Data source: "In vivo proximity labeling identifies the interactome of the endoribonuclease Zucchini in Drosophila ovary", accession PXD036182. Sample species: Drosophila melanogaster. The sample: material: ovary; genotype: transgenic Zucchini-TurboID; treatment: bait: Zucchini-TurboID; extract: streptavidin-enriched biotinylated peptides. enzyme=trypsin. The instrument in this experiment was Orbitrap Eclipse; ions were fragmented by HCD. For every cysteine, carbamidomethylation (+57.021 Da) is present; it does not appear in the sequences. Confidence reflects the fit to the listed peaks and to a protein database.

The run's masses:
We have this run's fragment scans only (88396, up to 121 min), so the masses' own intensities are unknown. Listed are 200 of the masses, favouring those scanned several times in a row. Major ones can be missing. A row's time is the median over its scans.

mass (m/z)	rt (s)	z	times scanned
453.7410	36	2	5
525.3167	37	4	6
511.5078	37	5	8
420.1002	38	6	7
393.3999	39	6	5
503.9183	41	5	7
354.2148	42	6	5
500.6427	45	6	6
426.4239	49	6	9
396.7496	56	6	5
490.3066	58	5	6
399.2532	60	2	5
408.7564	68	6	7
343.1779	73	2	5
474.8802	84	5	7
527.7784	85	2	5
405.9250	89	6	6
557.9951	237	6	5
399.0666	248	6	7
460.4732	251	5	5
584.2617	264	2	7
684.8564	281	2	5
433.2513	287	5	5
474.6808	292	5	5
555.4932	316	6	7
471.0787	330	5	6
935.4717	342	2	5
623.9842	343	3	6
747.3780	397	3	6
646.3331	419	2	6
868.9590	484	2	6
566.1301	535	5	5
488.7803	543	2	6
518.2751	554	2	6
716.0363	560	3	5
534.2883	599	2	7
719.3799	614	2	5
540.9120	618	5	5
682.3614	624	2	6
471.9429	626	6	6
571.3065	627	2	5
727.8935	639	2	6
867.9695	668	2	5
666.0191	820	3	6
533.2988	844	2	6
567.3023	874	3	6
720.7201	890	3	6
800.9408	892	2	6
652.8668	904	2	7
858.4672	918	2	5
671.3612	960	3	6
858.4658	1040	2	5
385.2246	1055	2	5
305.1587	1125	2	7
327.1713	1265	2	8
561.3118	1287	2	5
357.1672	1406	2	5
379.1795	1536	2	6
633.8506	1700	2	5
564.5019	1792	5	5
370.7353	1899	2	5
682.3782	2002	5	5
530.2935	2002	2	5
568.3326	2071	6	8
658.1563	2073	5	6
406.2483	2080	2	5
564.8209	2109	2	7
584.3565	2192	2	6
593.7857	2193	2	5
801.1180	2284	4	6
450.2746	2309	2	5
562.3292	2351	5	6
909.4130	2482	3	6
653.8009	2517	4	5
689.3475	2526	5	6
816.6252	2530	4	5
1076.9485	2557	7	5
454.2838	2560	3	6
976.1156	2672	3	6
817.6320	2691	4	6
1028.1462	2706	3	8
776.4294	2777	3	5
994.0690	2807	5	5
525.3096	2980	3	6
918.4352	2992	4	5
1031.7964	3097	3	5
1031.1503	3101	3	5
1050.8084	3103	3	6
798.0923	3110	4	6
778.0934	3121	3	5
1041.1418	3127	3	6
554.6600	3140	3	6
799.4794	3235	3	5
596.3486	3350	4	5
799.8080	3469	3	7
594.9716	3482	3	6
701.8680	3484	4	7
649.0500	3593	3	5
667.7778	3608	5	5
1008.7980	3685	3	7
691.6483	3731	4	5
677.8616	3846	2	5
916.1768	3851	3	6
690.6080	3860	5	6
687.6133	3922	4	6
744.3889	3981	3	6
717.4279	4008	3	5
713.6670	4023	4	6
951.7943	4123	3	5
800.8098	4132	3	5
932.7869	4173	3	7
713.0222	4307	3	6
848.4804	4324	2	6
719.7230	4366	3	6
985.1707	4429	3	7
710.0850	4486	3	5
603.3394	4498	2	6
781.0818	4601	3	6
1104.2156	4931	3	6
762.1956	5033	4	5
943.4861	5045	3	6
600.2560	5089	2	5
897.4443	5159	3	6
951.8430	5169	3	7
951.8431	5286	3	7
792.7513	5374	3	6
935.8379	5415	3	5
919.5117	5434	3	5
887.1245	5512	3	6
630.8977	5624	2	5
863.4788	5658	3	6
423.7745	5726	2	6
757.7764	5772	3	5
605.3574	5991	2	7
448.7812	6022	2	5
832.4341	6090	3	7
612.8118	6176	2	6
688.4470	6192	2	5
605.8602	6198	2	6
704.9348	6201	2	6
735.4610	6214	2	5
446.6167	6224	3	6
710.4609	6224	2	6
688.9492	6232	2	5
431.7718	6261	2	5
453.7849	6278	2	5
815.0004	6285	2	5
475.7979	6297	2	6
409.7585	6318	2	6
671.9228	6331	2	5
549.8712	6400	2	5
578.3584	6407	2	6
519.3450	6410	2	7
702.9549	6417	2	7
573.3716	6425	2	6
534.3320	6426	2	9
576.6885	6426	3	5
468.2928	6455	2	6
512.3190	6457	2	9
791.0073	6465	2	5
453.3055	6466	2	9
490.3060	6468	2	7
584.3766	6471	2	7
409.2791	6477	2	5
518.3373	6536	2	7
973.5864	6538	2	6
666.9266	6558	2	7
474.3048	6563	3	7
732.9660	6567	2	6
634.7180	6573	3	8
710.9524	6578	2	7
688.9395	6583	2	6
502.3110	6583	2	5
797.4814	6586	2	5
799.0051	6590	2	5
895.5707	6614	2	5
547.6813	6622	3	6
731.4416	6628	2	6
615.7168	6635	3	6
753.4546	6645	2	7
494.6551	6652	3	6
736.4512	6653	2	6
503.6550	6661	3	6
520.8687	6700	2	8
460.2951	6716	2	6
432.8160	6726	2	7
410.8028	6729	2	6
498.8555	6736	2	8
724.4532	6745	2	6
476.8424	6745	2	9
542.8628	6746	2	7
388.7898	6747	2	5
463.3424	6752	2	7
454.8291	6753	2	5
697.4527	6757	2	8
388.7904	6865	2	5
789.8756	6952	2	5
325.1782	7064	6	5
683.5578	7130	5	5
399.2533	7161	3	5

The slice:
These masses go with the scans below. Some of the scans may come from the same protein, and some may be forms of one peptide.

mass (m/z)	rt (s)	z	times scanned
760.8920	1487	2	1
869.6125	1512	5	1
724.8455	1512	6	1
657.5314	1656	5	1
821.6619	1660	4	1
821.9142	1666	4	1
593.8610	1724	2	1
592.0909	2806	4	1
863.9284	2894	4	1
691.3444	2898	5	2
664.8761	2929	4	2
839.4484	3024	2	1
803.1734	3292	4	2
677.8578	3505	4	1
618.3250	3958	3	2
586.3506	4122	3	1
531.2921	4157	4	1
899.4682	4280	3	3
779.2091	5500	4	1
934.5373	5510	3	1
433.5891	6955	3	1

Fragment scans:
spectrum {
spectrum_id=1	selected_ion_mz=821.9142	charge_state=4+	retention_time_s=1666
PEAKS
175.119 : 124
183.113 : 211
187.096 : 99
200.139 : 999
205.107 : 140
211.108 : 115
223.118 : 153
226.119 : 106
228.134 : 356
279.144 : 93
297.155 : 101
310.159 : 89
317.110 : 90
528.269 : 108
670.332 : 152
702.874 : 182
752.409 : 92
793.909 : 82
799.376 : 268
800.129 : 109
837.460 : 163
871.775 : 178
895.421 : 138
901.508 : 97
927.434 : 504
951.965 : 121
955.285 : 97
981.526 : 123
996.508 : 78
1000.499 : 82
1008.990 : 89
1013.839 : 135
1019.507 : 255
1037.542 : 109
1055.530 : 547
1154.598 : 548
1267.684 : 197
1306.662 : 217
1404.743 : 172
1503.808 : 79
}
Matches:
* NLGSGDKPDYFQCKAVVHIVKQENAFYR with an M+1 precursor (firm)
Assigned peaks: y1 = 175.119, a2 = 200.139, b2-NH3 = 211.108, b2 = 228.134, internal GSGD = 317.110, y8++ = 528.269, y5 = 670.332, y11++ = 702.874, y12++ = 752.409, y6 = 799.376, y14++ = 837.460, y15++ = 901.508, y7 = 927.434, y16++ = 981.526, y25+++ = 1000.499, b18++ = 1008.990, y26+++ = 1019.507, y8 = 1055.530, y9 = 1154.598, y10 = 1267.684, y21++ = 1306.662, y11 = 1404.743, y12 = 1503.808

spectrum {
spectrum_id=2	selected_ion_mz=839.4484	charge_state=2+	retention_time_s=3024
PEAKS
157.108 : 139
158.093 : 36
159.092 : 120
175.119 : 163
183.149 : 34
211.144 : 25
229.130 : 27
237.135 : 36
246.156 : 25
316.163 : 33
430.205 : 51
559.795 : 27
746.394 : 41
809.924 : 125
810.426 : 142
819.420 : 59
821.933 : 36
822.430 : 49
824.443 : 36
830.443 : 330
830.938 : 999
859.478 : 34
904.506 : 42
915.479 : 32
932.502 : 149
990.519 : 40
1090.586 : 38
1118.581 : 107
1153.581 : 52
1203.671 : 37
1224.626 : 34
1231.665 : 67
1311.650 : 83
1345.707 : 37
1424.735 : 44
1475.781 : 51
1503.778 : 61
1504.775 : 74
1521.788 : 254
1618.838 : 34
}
Matches:
* RPLSAYMLWLNSAR (firm)
Assigned peaks: y1-H2O = 157.108, y1-NH3 = 158.093, W immonium = 159.092, y1 = 175.119, internal PL-CO = 183.149, internal PL = 211.144, y2-NH3 = 229.130, b2-NH3 = 237.135, y2 = 246.156, y3-NH3 = 316.163, y4-NH3 = 430.205, b9++ = 559.795, y6 = 746.394, b7 = 819.420, p-H2O++ = 830.443, p-NH3++ = 830.938, y7 = 859.478, a8 = 904.506, b8-NH3 = 915.479, b8 = 932.502, y8 = 990.519, a9 = 1090.586, b9 = 1118.581, y9 = 1153.581, a10 = 1203.671, y10 = 1224.626, b10 = 1231.665, y11 = 1311.650, b11 = 1345.707, y12 = 1424.735, a13 = 1475.781, b13 = 1503.778, b13 M+1 = 1504.775, y13 = 1521.788

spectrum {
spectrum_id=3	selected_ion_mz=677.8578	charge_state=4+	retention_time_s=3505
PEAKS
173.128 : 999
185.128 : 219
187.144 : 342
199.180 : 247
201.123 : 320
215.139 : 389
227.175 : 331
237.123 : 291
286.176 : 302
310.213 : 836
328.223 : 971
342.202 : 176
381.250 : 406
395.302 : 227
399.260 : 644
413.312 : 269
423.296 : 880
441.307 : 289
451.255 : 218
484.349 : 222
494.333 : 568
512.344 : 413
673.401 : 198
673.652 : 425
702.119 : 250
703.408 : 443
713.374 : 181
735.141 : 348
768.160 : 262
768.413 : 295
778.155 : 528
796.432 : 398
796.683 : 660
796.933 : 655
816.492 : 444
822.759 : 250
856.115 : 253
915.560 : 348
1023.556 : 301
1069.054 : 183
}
Matches:
* AAVDTIGICKEVGELQSFVARTTNK with an M+1 precursor (speculative)
Assigned peaks: y22+++ = 822.759, y9 = 1023.556, y19++ = 1069.054

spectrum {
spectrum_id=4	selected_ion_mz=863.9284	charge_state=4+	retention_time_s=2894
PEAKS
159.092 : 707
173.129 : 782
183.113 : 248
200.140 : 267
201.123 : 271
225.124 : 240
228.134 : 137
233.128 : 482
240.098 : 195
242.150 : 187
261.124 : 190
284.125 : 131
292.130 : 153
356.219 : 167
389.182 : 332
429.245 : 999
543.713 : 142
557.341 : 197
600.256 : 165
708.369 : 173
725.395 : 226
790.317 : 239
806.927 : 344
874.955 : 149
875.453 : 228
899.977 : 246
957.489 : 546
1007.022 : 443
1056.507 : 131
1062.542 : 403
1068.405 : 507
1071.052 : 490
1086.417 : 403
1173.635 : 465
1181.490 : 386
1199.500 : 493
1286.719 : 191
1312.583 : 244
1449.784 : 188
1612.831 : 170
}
Matches:
* EQCDKFYDLIQVDSVYYISKCQLKPANK (good)
Assigned peaks: internal IS-CO = 173.129, internal IS-H2O = 183.113, internal QV-CO = 200.140, internal IS = 201.123, internal QV = 228.134, b2-H2O = 240.098, internal IQ = 242.150, y4 = 429.245, b8++ = 543.713, y5 = 557.341, b9++ = 600.256, y12++ = 725.395, b6-H2O = 790.317, y13++ = 806.927, y15++ = 899.977, y16++ = 957.489, y17++ = 1007.022, y18-NH3++ = 1062.542, b8-H2O = 1068.405, y18++ = 1071.052, b8 = 1086.417, y10 = 1173.635, b9-H2O = 1181.490, b9 = 1199.500, y11 = 1286.719, b10 = 1312.583, y12 = 1449.784

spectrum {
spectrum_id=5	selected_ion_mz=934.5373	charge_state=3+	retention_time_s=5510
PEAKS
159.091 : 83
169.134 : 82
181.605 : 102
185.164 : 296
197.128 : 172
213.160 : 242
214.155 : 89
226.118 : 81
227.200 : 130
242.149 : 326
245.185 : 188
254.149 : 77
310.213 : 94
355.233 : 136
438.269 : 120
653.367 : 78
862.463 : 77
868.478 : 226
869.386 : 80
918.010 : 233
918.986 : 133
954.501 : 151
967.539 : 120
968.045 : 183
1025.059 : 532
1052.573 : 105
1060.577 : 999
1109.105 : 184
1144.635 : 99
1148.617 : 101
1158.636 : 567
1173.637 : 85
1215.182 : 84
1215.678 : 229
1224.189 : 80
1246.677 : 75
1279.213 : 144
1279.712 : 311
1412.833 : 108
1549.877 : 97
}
Matches:
* VLASLSTGVIARIMHGEVVDAPVLQIL (good)
Assigned peaks: internal PV-CO = 169.134, a2 = 185.164, internal PV = 197.128, b2 = 213.160, internal LQ-CO = 214.155, internal LQ = 242.149, y2 = 245.185, internal PVL = 310.213, y3-H2O = 355.233, internal PVLQ = 438.269, b17++ = 868.478, b18++ = 918.010, b19++ = 967.539, b19++ M+1 = 968.045, b20++ = 1025.059, b21++ = 1060.577, b22++ = 1109.105, b23++ = 1158.636, b24++ = 1215.182, b24++ M+1 = 1215.678, b25++ = 1279.213, b25++ M+1 = 1279.712, b14 = 1412.833, b15 = 1549.877

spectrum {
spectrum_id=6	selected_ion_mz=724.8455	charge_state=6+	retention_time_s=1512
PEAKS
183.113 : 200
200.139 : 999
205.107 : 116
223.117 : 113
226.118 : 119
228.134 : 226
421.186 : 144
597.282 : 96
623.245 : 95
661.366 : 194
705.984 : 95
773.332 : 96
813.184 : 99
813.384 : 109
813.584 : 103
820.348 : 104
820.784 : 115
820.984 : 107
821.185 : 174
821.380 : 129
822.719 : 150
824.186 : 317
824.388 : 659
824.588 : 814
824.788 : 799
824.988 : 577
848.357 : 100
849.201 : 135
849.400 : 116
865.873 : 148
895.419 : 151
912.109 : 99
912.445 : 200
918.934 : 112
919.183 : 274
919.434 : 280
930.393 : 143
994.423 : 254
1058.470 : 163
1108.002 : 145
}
Matches:
* NLGSGDKPDYFQCKAVVHIVKQENAFYRACPQSDCNK (good)
Assigned peaks: a2 = 200.139, b2 = 228.134, y3 = 421.186, y5 = 623.245, y17+++ = 705.984, y12++ = 773.332, y7 = 848.357, y14++ = 865.873, y23+++ = 912.109, y23+++ M+1 = 912.445, y15++ = 930.393, y16++ = 994.423, y17++ = 1058.470, y18++ = 1108.002

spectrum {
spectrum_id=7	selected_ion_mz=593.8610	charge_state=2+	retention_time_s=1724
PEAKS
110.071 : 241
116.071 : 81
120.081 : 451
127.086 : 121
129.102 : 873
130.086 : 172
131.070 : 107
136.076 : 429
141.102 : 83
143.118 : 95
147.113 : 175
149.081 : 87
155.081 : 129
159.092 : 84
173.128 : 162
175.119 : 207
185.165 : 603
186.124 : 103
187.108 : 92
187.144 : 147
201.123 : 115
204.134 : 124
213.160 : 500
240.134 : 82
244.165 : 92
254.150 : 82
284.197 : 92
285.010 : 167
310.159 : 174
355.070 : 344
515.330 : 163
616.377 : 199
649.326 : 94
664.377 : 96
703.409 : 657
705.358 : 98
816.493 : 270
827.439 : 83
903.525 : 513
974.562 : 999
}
Matches:
* VLASLSTGVIAR (firm)
Assigned peaks: internal SL-CO = 173.128, y1 = 175.119, a2 = 185.165, internal SL = 201.123, b2 = 213.160, b3 = 284.197, y5 = 515.330, y6 = 616.377, y7 = 703.409, y8 = 816.493, y9 = 903.525, y10 = 974.562

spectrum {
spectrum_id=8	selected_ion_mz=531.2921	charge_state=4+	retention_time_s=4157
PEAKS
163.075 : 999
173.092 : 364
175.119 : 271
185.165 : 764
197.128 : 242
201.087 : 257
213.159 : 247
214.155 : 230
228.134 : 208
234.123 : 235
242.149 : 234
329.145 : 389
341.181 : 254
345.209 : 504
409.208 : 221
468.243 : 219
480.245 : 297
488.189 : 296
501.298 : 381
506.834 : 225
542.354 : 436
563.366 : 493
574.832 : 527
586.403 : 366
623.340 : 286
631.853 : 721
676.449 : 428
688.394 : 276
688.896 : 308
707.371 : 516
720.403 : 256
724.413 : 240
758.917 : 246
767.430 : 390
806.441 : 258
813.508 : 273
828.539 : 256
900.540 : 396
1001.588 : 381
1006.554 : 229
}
Matches:
* AEQIFSALNFTSHIFKLR (firm)
Assigned peaks: a2 = 173.092, y1 = 175.119, b2 = 201.087, internal QI-CO = 214.155, internal LN = 228.134, internal QI = 242.149, b3 = 329.145, y8++ = 501.298, y4 = 563.366, y9++ = 574.832, y10-NH3++ = 623.340, y10++ = 631.853, y5 = 676.449, y11++ = 688.394, y11++ M+1 = 688.896, y13-NH3++ = 758.917, y13++ = 767.430, y6 = 813.508, y7 = 900.540, y8 = 1001.588

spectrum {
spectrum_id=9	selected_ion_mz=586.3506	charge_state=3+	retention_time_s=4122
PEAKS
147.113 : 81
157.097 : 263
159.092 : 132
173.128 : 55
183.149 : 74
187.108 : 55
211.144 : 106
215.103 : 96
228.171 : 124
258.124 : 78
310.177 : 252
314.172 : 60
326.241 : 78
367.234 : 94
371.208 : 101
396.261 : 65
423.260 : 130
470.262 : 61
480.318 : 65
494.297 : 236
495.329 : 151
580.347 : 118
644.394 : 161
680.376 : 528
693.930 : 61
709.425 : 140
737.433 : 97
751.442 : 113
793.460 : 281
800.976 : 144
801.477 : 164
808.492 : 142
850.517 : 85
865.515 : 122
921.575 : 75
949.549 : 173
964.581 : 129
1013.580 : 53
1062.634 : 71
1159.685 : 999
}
Matches:
* GVVDVKPLGVIWALYK (firm)
Assigned peaks: y1 = 147.113, b2 = 157.097, W immonium = 159.092, internal PL-CO = 183.149, internal VD-CO = 187.108, internal PL = 211.144, internal VD = 215.103, a3 = 228.171, internal WA = 258.124, y2 = 310.177, internal VVD = 314.172, internal PLGV = 367.234, internal IWA = 371.208, internal KPLG = 396.261, y3 = 423.260, b5 = 470.262, internal PLGVI = 480.318, y4 = 494.297, y10++ = 580.347, y11++ = 644.394, y5 = 680.376, y12++ = 693.930, y13++ = 751.442, y6 = 793.460, y14++ = 800.976, y14++ M+1 = 801.477, b8 = 808.492, y15++ = 850.517, b9 = 865.515, y8 = 949.549, b10 = 964.581, y9 = 1062.634, y10 = 1159.685

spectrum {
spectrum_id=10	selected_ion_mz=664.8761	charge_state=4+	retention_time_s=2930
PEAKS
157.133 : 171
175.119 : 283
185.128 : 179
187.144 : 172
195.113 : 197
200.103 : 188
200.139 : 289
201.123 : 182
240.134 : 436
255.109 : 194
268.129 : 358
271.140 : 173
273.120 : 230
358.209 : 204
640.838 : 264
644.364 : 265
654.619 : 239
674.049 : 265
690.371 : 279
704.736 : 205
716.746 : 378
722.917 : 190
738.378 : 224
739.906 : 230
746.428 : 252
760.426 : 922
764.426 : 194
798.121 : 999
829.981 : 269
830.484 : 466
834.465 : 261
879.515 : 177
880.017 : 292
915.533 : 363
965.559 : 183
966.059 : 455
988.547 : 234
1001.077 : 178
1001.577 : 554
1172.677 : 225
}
Matches:
* GTNIAAQATAVTISGKAIELGWKTVR (good)
Assigned peaks: y1 = 175.119, b3-H2O = 255.109, internal AAQ = 271.140, b3 = 273.120, y3-NH3 = 358.209, y13++ = 722.917, y6 = 746.428, y15++ = 829.981, y15++ M+1 = 830.484, y16++ = 879.515, y16++ M+1 = 880.017, y18++ = 965.559, y8 = 988.547, y19++ = 1001.077, y10 = 1172.677

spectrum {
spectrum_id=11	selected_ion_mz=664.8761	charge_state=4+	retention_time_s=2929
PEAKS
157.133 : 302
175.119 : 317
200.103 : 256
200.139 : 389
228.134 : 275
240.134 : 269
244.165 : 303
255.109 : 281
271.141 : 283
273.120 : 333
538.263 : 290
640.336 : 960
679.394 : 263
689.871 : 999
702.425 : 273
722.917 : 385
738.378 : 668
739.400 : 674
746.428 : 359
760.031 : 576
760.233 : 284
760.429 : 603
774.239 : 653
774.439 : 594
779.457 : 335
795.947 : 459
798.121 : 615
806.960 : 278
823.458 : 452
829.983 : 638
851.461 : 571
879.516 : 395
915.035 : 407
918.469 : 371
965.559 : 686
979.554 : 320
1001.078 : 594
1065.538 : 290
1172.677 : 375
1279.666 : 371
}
The same precursor as scan 10 and at about the same time. Recurring here: that scan's y1, y6, y10, y13++, y15++, y16++, y18++ and y19++.
Matches:
* GTNIAAQATAVTISGKAIELGWKTVR (good)
Assigned peaks: y1 = 175.119, b3-H2O = 255.109, internal AAQ = 271.141, b3 = 273.120, y12++ = 679.394, y13++ = 722.917, y6 = 746.428, y14++ = 779.457, y15++ = 829.983, y16++ = 879.516, y17++ = 915.035, y18++ = 965.559, y19++ = 1001.078, y10 = 1172.677

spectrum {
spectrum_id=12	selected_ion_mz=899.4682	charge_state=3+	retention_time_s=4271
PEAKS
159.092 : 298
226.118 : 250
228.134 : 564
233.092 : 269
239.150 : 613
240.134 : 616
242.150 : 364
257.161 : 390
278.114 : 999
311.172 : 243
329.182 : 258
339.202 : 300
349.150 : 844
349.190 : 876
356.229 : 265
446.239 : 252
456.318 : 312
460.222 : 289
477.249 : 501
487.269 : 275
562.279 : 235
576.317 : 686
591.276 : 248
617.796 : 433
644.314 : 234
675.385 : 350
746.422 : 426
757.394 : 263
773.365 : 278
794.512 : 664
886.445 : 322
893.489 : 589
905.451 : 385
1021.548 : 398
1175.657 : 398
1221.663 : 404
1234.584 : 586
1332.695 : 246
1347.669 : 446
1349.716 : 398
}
Matches:
* YNALEKWSNQIQSLQFAVVQKMA (firm)
Assigned peaks: W immonium = 159.092, internal VQ = 228.134, internal QI = 242.150, internal QK = 257.161, b2 = 278.114, internal IQS-H2O = 311.172, internal IQS = 329.182, b3 = 349.150, y3 = 349.190, internal VQK = 356.229, internal QFAV = 446.239, y4-NH3 = 460.222, y4 = 477.249, internal VQKM = 487.269, y5 = 576.317, b5 = 591.276, b10++ = 617.796, y6 = 675.385, y7 = 746.422, b13-NH3++ = 773.365, y8 = 893.489, b7 = 905.451, y9 = 1021.548, y11 = 1221.663, b10 = 1234.584, y12-NH3 = 1332.695, b11 = 1347.669, y12 = 1349.716

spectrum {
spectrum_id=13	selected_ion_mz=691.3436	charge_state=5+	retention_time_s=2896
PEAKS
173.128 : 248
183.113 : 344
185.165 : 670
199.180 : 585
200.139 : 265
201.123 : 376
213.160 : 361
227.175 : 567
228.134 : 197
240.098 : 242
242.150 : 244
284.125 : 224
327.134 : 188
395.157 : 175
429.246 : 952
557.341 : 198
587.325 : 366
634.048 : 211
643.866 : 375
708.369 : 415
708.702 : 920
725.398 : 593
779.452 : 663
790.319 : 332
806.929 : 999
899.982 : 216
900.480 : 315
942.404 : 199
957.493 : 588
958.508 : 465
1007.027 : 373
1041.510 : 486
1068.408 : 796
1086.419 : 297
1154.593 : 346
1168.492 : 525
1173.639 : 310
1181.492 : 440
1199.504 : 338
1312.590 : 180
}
Same neutral mass as scan 4, at another charge and at about the same time. Shared peaks include that scan's y4, y5, y10, y12++, y13++, y15++, y16++ and y17++.
Matches:
* EQCDKFYDLIQVDSVYYISKCQLKPANK (good)
Assigned peaks: internal IS-CO = 173.128, internal IS-H2O = 183.113, internal LI-CO = 199.180, internal QV-CO = 200.139, internal IS = 201.123, internal LI = 227.175, internal QV = 228.134, b2-H2O = 240.098, internal IQ = 242.150, internal YY = 327.134, y4 = 429.246, y5 = 557.341, y10++ = 587.325, y11++ = 643.866, y12++ = 725.398, b6-H2O = 790.319, y13++ = 806.929, y15++ = 899.982, y15++ M+1 = 900.480, y16++ = 957.493, y8 = 958.508, y17++ = 1007.027, b8-H2O = 1068.408, b8 = 1086.419, y10 = 1173.639, b9-H2O = 1181.492, b9 = 1199.504, b10 = 1312.590

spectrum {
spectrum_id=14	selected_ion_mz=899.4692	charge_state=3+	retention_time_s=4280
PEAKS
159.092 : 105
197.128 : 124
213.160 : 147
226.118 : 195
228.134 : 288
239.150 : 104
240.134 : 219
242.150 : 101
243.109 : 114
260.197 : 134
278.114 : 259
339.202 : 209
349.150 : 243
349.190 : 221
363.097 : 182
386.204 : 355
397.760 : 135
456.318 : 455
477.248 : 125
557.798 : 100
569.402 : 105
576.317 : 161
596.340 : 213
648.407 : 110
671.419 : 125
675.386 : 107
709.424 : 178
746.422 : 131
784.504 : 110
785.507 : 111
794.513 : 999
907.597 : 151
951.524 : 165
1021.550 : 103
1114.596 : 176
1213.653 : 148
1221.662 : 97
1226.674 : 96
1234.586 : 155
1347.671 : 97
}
Same precursor as scan 12 and at about the same time. Shared peaks include scan 12's b11, y3, y4, y5, y6, y7, y9 and y11.
Matches:
* YNALEKWSNQIQSLQFAVVQKMA (firm)
Assigned peaks: W immonium = 159.092, b2 = 278.114, b3 = 349.150, y3 = 349.190, y4 = 477.248, y5 = 576.317, y6 = 675.386, y7 = 746.422, y9 = 1021.550, y11 = 1221.662, b10 = 1234.586, b11 = 1347.671

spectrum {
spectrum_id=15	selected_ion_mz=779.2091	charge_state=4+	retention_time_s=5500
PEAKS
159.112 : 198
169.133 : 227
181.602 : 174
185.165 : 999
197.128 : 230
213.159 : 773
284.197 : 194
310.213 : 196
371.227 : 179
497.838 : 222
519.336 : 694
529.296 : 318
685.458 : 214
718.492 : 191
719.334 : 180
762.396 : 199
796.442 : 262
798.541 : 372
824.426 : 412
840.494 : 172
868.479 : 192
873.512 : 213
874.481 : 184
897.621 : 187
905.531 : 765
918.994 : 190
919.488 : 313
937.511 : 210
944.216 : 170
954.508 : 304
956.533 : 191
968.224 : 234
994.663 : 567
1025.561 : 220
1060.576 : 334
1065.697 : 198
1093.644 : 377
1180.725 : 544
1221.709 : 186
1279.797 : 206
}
Compared with scan 5, this peptide measures about 312.22 Da heavier. The peaks in common include scan 5's b2, b17++ and b21++.
Matches:
* VLASLSTGVIARIMHGEVVDAPVLQILAIK (good)
Assigned peaks: internal PV-CO = 169.133, a2 = 185.165, internal PV = 197.128, b2 = 213.159, b3 = 284.197, internal PVL = 310.213, b4 = 371.227, y9++ = 497.838, y6 = 685.458, y7 = 798.541, b17++ = 868.479, y8 = 897.621, y27+++ = 944.216, y9 = 994.663, b21++ = 1060.576, y10 = 1065.697, y11 = 1180.725, y23++ = 1221.709, y12 = 1279.797

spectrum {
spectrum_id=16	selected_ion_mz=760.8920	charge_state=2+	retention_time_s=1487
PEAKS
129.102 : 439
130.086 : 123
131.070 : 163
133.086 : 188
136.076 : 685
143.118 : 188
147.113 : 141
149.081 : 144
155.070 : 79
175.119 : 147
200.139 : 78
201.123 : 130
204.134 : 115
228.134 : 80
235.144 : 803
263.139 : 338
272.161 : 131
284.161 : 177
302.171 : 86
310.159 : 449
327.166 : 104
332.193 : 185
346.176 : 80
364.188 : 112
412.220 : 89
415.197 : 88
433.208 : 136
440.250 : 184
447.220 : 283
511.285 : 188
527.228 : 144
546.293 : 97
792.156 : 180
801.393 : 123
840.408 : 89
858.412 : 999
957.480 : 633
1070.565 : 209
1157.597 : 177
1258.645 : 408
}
Matches:
* YVTSLVGK[Biotin]DGAGK (good)
Assigned peaks: y1-H2O = 129.102, y1-NH3 = 130.086, Y immonium = 136.076, y1 = 147.113, internal VT = 201.123, y2 = 204.134, a2 = 235.144, b2 = 263.139, internal TSL-H2O = 284.161, internal TSL = 302.171, y4 = 332.193, b3-H2O = 346.176, b3 = 364.188, b4-H2O = 433.208, y5 = 447.220, internal GK[Biotin]D = 527.228, b5-H2O = 546.293, y6 = 801.393, y7-H2O = 840.408, y7 = 858.412, y8 = 957.480, y9 = 1070.565, y10 = 1157.597, y11 = 1258.645

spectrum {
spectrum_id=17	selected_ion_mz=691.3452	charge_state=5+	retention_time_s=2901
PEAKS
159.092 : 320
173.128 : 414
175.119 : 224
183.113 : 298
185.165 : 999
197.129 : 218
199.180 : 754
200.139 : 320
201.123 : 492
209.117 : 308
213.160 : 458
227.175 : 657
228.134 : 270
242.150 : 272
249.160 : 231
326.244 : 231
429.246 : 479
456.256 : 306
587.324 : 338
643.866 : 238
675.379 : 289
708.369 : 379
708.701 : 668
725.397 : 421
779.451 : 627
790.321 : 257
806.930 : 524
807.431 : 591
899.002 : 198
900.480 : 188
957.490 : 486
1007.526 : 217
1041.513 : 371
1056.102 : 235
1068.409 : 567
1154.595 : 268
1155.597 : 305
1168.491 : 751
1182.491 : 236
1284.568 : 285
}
The same neutral mass as scan 4, at another charge and at about the same time. The peaks in common include scan 4's y4, y12++, y13++ and y16++.
Matches:
* EQCDKFYDLIQVDSVYYISKCQLKPANK (tentative)
Assigned peaks: y4 = 429.246, y10++ = 587.324, y11++ = 643.866, y12++ = 725.397, b6-H2O = 790.321, y13++ = 806.930, y13++ M+1 = 807.431, y16++ = 957.490, b8-H2O = 1068.409

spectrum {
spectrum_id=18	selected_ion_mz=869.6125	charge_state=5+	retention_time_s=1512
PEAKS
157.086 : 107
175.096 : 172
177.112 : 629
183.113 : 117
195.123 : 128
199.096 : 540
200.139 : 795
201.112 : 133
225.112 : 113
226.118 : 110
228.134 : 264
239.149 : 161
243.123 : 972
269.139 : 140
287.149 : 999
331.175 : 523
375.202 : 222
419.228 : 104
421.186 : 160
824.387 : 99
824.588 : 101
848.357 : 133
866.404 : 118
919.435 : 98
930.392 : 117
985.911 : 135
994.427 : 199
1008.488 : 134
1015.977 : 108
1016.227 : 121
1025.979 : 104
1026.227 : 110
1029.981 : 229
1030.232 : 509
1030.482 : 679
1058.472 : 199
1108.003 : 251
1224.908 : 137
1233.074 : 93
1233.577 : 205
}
Same neutral mass as scan 6, at another charge and at about the same time. The peaks in common include that scan's b2, y3, y7, y15++, y16++, y17++ and y18++.
Matches:
* NLGSGDKPDYFQCKAVVHIVKQENAFYRACPQSDCNK (good)
Assigned peaks: a2 = 200.139, b2 = 228.134, y3 = 421.186, y7 = 848.357, b9-H2O = 866.404, y15++ = 930.392, y16-NH3++ = 985.911, y16++ = 994.427, y17++ = 1058.472, y18++ = 1108.003, y30+++ = 1224.908, y20++ = 1233.074, y20++ M+1 = 1233.577

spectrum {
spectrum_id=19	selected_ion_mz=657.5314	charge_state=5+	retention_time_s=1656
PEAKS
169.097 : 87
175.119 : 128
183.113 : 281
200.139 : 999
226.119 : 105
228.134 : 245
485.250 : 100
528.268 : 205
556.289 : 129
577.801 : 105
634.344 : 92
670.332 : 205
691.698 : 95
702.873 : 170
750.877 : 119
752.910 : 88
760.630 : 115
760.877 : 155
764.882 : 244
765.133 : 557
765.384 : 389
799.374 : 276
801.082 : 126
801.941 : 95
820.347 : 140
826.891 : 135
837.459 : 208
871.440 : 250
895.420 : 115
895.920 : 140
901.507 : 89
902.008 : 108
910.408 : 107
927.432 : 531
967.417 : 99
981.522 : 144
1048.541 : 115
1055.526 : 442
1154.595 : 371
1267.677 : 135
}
Against scan 18, this peptide measures about 1060.41 Da lighter. Shared peaks include that scan's b2. Shifted by that mass, divided by the ion's charge: that scan's y17++ to 528.268 (y8++ here), y18++ to 577.801 (y9++ here), y20++ to 702.873 (y11++ here), y30+++ to 871.440 (y21+++ here).
Matches:
* NLGSGDKPDYFQCKAVVHIVKQENAFYR (firm)
Assigned peaks: y1 = 175.119, a2 = 200.139, b2 = 228.134, y3 = 485.250, y8++ = 528.268, y4 = 556.289, y9++ = 577.801, y10++ = 634.344, y5 = 670.332, y11++ = 702.873, y6 = 799.374, y13++ = 801.941, y14++ = 837.459, y21+++ = 871.440, y15++ = 901.507, y15++ M+1 = 902.008, y7-NH3 = 910.408, y7 = 927.432, y16++ = 981.522, y8 = 1055.526, y9 = 1154.595, y10 = 1267.677

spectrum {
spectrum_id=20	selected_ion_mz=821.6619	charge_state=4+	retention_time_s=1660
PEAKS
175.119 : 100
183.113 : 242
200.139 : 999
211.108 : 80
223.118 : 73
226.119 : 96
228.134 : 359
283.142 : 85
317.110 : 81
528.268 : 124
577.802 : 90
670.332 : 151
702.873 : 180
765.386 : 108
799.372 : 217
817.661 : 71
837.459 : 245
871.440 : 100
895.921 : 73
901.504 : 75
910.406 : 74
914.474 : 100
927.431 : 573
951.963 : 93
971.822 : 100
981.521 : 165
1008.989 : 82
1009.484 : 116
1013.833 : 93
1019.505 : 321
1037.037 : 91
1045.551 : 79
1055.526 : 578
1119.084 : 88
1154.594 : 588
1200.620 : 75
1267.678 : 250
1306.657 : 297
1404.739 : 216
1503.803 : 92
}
Same neutral mass as scan 19, at another charge and at about the same time. Recurring here: scan 19's y9, y9++, y10, y11++, y14++, y15++, y16++ and y21+++.
Matches:
* NLGSGDKPDYFQCKAVVHIVKQENAFYR (firm)
Assigned peaks: y1 = 175.119, a2 = 200.139, b2-NH3 = 211.108, b2 = 228.134, internal GSGD = 317.110, y8++ = 528.268, y9++ = 577.802, y5 = 670.332, y11++ = 702.873, y6 = 799.372, y14++ = 837.459, y21+++ = 871.440, y15++ = 901.504, y7-NH3 = 910.406, y7 = 927.431, y16++ = 981.521, b18++ = 1008.989, b18++ M+1 = 1009.484, y26+++ = 1019.505, y17-NH3++ = 1037.037, y17++ = 1045.551, y8 = 1055.526, y18++ = 1119.084, y9 = 1154.594, y19++ = 1200.620, y10 = 1267.678, y21++ = 1306.657, y11 = 1404.739, y12 = 1503.803

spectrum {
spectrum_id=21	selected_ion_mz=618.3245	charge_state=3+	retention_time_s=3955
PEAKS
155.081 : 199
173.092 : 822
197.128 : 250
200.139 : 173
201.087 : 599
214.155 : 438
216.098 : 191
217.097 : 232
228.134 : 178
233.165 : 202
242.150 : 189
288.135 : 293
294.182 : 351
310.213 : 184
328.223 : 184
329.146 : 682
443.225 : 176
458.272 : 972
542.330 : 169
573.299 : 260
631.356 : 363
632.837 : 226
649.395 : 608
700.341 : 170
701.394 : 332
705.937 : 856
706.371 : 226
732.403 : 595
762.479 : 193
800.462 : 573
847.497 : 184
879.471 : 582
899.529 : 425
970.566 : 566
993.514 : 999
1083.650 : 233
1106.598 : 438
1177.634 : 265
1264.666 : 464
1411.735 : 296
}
Relative to scan 8, this peptide measures about 269.19 Da lighter. The peaks in common include that scan's b2 and b3. Moved by the same mass, divided by the ion's charge: scan 8's y4 to 294.182 (y2 here), y7 to 631.356 (y5 here), y8 to 732.403 (y6 here), y13++ to 632.837 (y11++ here).
Matches:
* AEQIFSALNFTSHIFK (firm)
Assigned peaks: a2 = 173.092, internal LN-CO = 200.139, b2 = 201.087, internal QI-CO = 214.155, internal LN = 228.134, internal QI = 242.150, y2 = 294.182, b3 = 329.146, y5 = 631.356, y11++ = 632.837, y12++ = 706.371, y6 = 732.403, y7 = 879.471, y8 = 993.514, y9 = 1106.598, y10 = 1177.634, y11 = 1264.666, y12 = 1411.735
Looks chimeric with: GGTNIITLLAVVKDPVSR (3+, m/z 618.37): b3 = 216.098, b5 = 443.225, y4 = 458.272, y5 = 573.299, y6 = 701.394, y7 = 800.462, y8 = 899.529, y9 = 970.566, y10 = 1083.650

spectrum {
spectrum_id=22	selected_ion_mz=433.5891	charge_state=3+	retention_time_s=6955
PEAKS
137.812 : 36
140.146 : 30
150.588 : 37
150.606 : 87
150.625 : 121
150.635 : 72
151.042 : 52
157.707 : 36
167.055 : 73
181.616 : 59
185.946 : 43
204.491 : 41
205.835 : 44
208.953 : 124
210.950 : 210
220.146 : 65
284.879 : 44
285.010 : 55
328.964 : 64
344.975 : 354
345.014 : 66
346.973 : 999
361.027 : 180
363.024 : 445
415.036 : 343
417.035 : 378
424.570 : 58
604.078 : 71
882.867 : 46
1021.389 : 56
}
Matches: unidentified

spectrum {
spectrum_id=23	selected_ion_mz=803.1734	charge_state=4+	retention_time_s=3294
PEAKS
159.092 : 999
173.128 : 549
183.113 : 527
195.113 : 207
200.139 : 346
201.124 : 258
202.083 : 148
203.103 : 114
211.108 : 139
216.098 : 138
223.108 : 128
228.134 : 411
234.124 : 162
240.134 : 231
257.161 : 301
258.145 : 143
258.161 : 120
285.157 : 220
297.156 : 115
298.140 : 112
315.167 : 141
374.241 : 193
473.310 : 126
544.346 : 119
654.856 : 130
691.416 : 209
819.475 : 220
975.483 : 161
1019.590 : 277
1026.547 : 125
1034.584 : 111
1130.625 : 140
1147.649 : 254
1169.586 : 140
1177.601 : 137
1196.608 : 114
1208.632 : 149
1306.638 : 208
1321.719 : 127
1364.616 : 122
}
Matches:
* INSSASRYNALEKWSNQIQSLQFAVVQK (good)
Assigned peaks: W immonium = 159.092, internal SL-CO = 173.128, internal SL-H2O = 183.113, a2 = 200.139, internal SL = 201.124, internal NS = 202.083, b2-NH3 = 211.108, internal QS = 216.098, b2 = 228.134, y2-H2O = 257.161, y2-NH3 = 258.145, b3-H2O = 297.156, b3-NH3 = 298.140, b3 = 315.167, y3 = 374.241, y4 = 473.310, y5 = 544.346, y6 = 691.416, y7 = 819.475, b17++ = 975.483, y9 = 1019.590, y10-NH3 = 1130.625, y10 = 1147.649, b11 = 1177.601, b12 = 1306.638

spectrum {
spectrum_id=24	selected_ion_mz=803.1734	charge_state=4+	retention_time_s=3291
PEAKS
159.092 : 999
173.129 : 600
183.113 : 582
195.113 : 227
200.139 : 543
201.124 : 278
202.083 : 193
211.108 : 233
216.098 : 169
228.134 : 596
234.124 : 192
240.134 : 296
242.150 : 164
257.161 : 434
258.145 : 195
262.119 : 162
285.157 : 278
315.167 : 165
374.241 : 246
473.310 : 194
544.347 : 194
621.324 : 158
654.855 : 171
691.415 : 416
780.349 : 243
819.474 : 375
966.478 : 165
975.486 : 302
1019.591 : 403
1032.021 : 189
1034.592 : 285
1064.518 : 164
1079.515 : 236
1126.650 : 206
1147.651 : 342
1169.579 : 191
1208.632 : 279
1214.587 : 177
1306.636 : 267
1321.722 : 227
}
Same precursor as scan 23 and at about the same time. Shared peaks include scan 23's b17++, y3, y4, y5, y6, y7, y9 and y10.
Matches:
* INSSASRYNALEKWSNQIQSLQFAVVQK (good)
Assigned peaks: W immonium = 159.092, internal SL-CO = 173.129, internal SL-H2O = 183.113, a2 = 200.139, internal SL = 201.124, internal NS = 202.083, b2-NH3 = 211.108, internal QS = 216.098, b2 = 228.134, internal QI = 242.150, y2-H2O = 257.161, y2-NH3 = 258.145, b3 = 315.167, y3 = 374.241, y4 = 473.310, y5 = 544.347, y6 = 691.415, y7 = 819.474, b17-H2O++ = 966.478, b17++ = 975.486, y9 = 1019.591, b18++ = 1032.021, b10 = 1064.518, y10 = 1147.651, b12 = 1306.636

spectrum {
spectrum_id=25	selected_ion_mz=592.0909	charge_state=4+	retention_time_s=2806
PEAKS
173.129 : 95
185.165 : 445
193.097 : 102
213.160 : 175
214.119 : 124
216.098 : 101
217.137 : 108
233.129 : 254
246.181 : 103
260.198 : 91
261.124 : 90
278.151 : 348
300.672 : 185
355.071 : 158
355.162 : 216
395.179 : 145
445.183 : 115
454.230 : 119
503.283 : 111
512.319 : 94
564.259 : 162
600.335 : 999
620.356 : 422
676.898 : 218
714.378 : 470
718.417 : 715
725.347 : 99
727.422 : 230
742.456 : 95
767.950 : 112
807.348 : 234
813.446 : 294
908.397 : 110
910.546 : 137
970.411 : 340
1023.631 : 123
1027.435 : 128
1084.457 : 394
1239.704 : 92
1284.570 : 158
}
Matches:
* DGAGKRVLIISELTVVNPGAEVK (good)
Assigned peaks: internal VL-CO = 185.165, internal VL = 213.160, internal VN = 214.119, a3 = 216.098, y2 = 246.181, y6++ = 300.672, internal PGAE = 355.162, internal PGAEV = 454.230, y5 = 503.283, b10++ = 512.319, y6 = 600.335, b12++ = 620.356, b13++ = 676.898, y7 = 714.378, b14-H2O++ = 718.417, b14++ = 727.422, b15-H2O++ = 767.950, y8 = 813.446, b9 = 910.546, b10 = 1023.631, b12 = 1239.704

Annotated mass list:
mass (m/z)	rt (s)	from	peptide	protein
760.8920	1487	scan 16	YVTSLVGK[Biotin]DGAGK	RPA1
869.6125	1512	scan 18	NLGSGDKPDYFQCKAVVHIVKQENAFYRACPQSDCNK	RPA1
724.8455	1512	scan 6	NLGSGDKPDYFQCKAVVHIVKQENAFYRACPQSDCNK	RPA1
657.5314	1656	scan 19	NLGSGDKPDYFQCKAVVHIVKQENAFYR	RPA1
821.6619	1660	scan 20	NLGSGDKPDYFQCKAVVHIVKQENAFYR	RPA1
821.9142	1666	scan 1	NLGSGDKPDYFQCKAVVHIVKQENAFYR with an M+1 precursor	RPA1
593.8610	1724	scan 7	VLASLSTGVIAR	RPA1
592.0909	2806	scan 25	DGAGKRVLIISELTVVNPGAEVK	RPA1
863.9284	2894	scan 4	EQCDKFYDLIQVDSVYYISKCQLKPANK	RPA1
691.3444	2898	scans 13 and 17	EQCDKFYDLIQVDSVYYISKCQLKPANK	RPA1
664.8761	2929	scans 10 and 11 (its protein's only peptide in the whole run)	GTNIAAQATAVTISGKAIELGWKTVR	mRpS11 (rests on one peptide)
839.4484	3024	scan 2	RPLSAYMLWLNSAR	HmgD
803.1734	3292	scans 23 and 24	INSSASRYNALEKWSNQIQSLQFAVVQK	alien
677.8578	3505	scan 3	AAVDTIGICKEVGELQSFVARTTNK with an M+1 precursor (only a guess)	RPA1, if the peptide is right
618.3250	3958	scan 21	AEQIFSALNFTSHIFK	RPA1
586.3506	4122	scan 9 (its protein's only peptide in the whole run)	GVVDVKPLGVIWALYK	Ublcp1 (rests on one peptide)
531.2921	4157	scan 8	AEQIFSALNFTSHIFKLR	RPA1
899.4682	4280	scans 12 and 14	YNALEKWSNQIQSLQFAVVQKMA	alien
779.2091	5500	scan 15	VLASLSTGVIARIMHGEVVDAPVLQILAIK	RPA1
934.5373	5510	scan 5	VLASLSTGVIARIMHGEVVDAPVLQIL	RPA1
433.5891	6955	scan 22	no label	-

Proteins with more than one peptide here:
- Scans 1, 4, 5, 6, 7, 8, 13, 15, 16, 18, 19, 20, 21 and 25: 10 peptides of Replication protein A 70 kDa DNA-binding subunit (RPA1, Q24492). These scans cover residues 2-31, 82-112, 222-249, 435-471 and 541-558 of its 603 residues. Scans 3 and 17 may belong here too.
- Scans 12, 14, 23 and 24: 2 peptides of COP9 signalosome complex subunit 2 (alien, Q94899). These scans cover residues 415-444 of its 444 residues.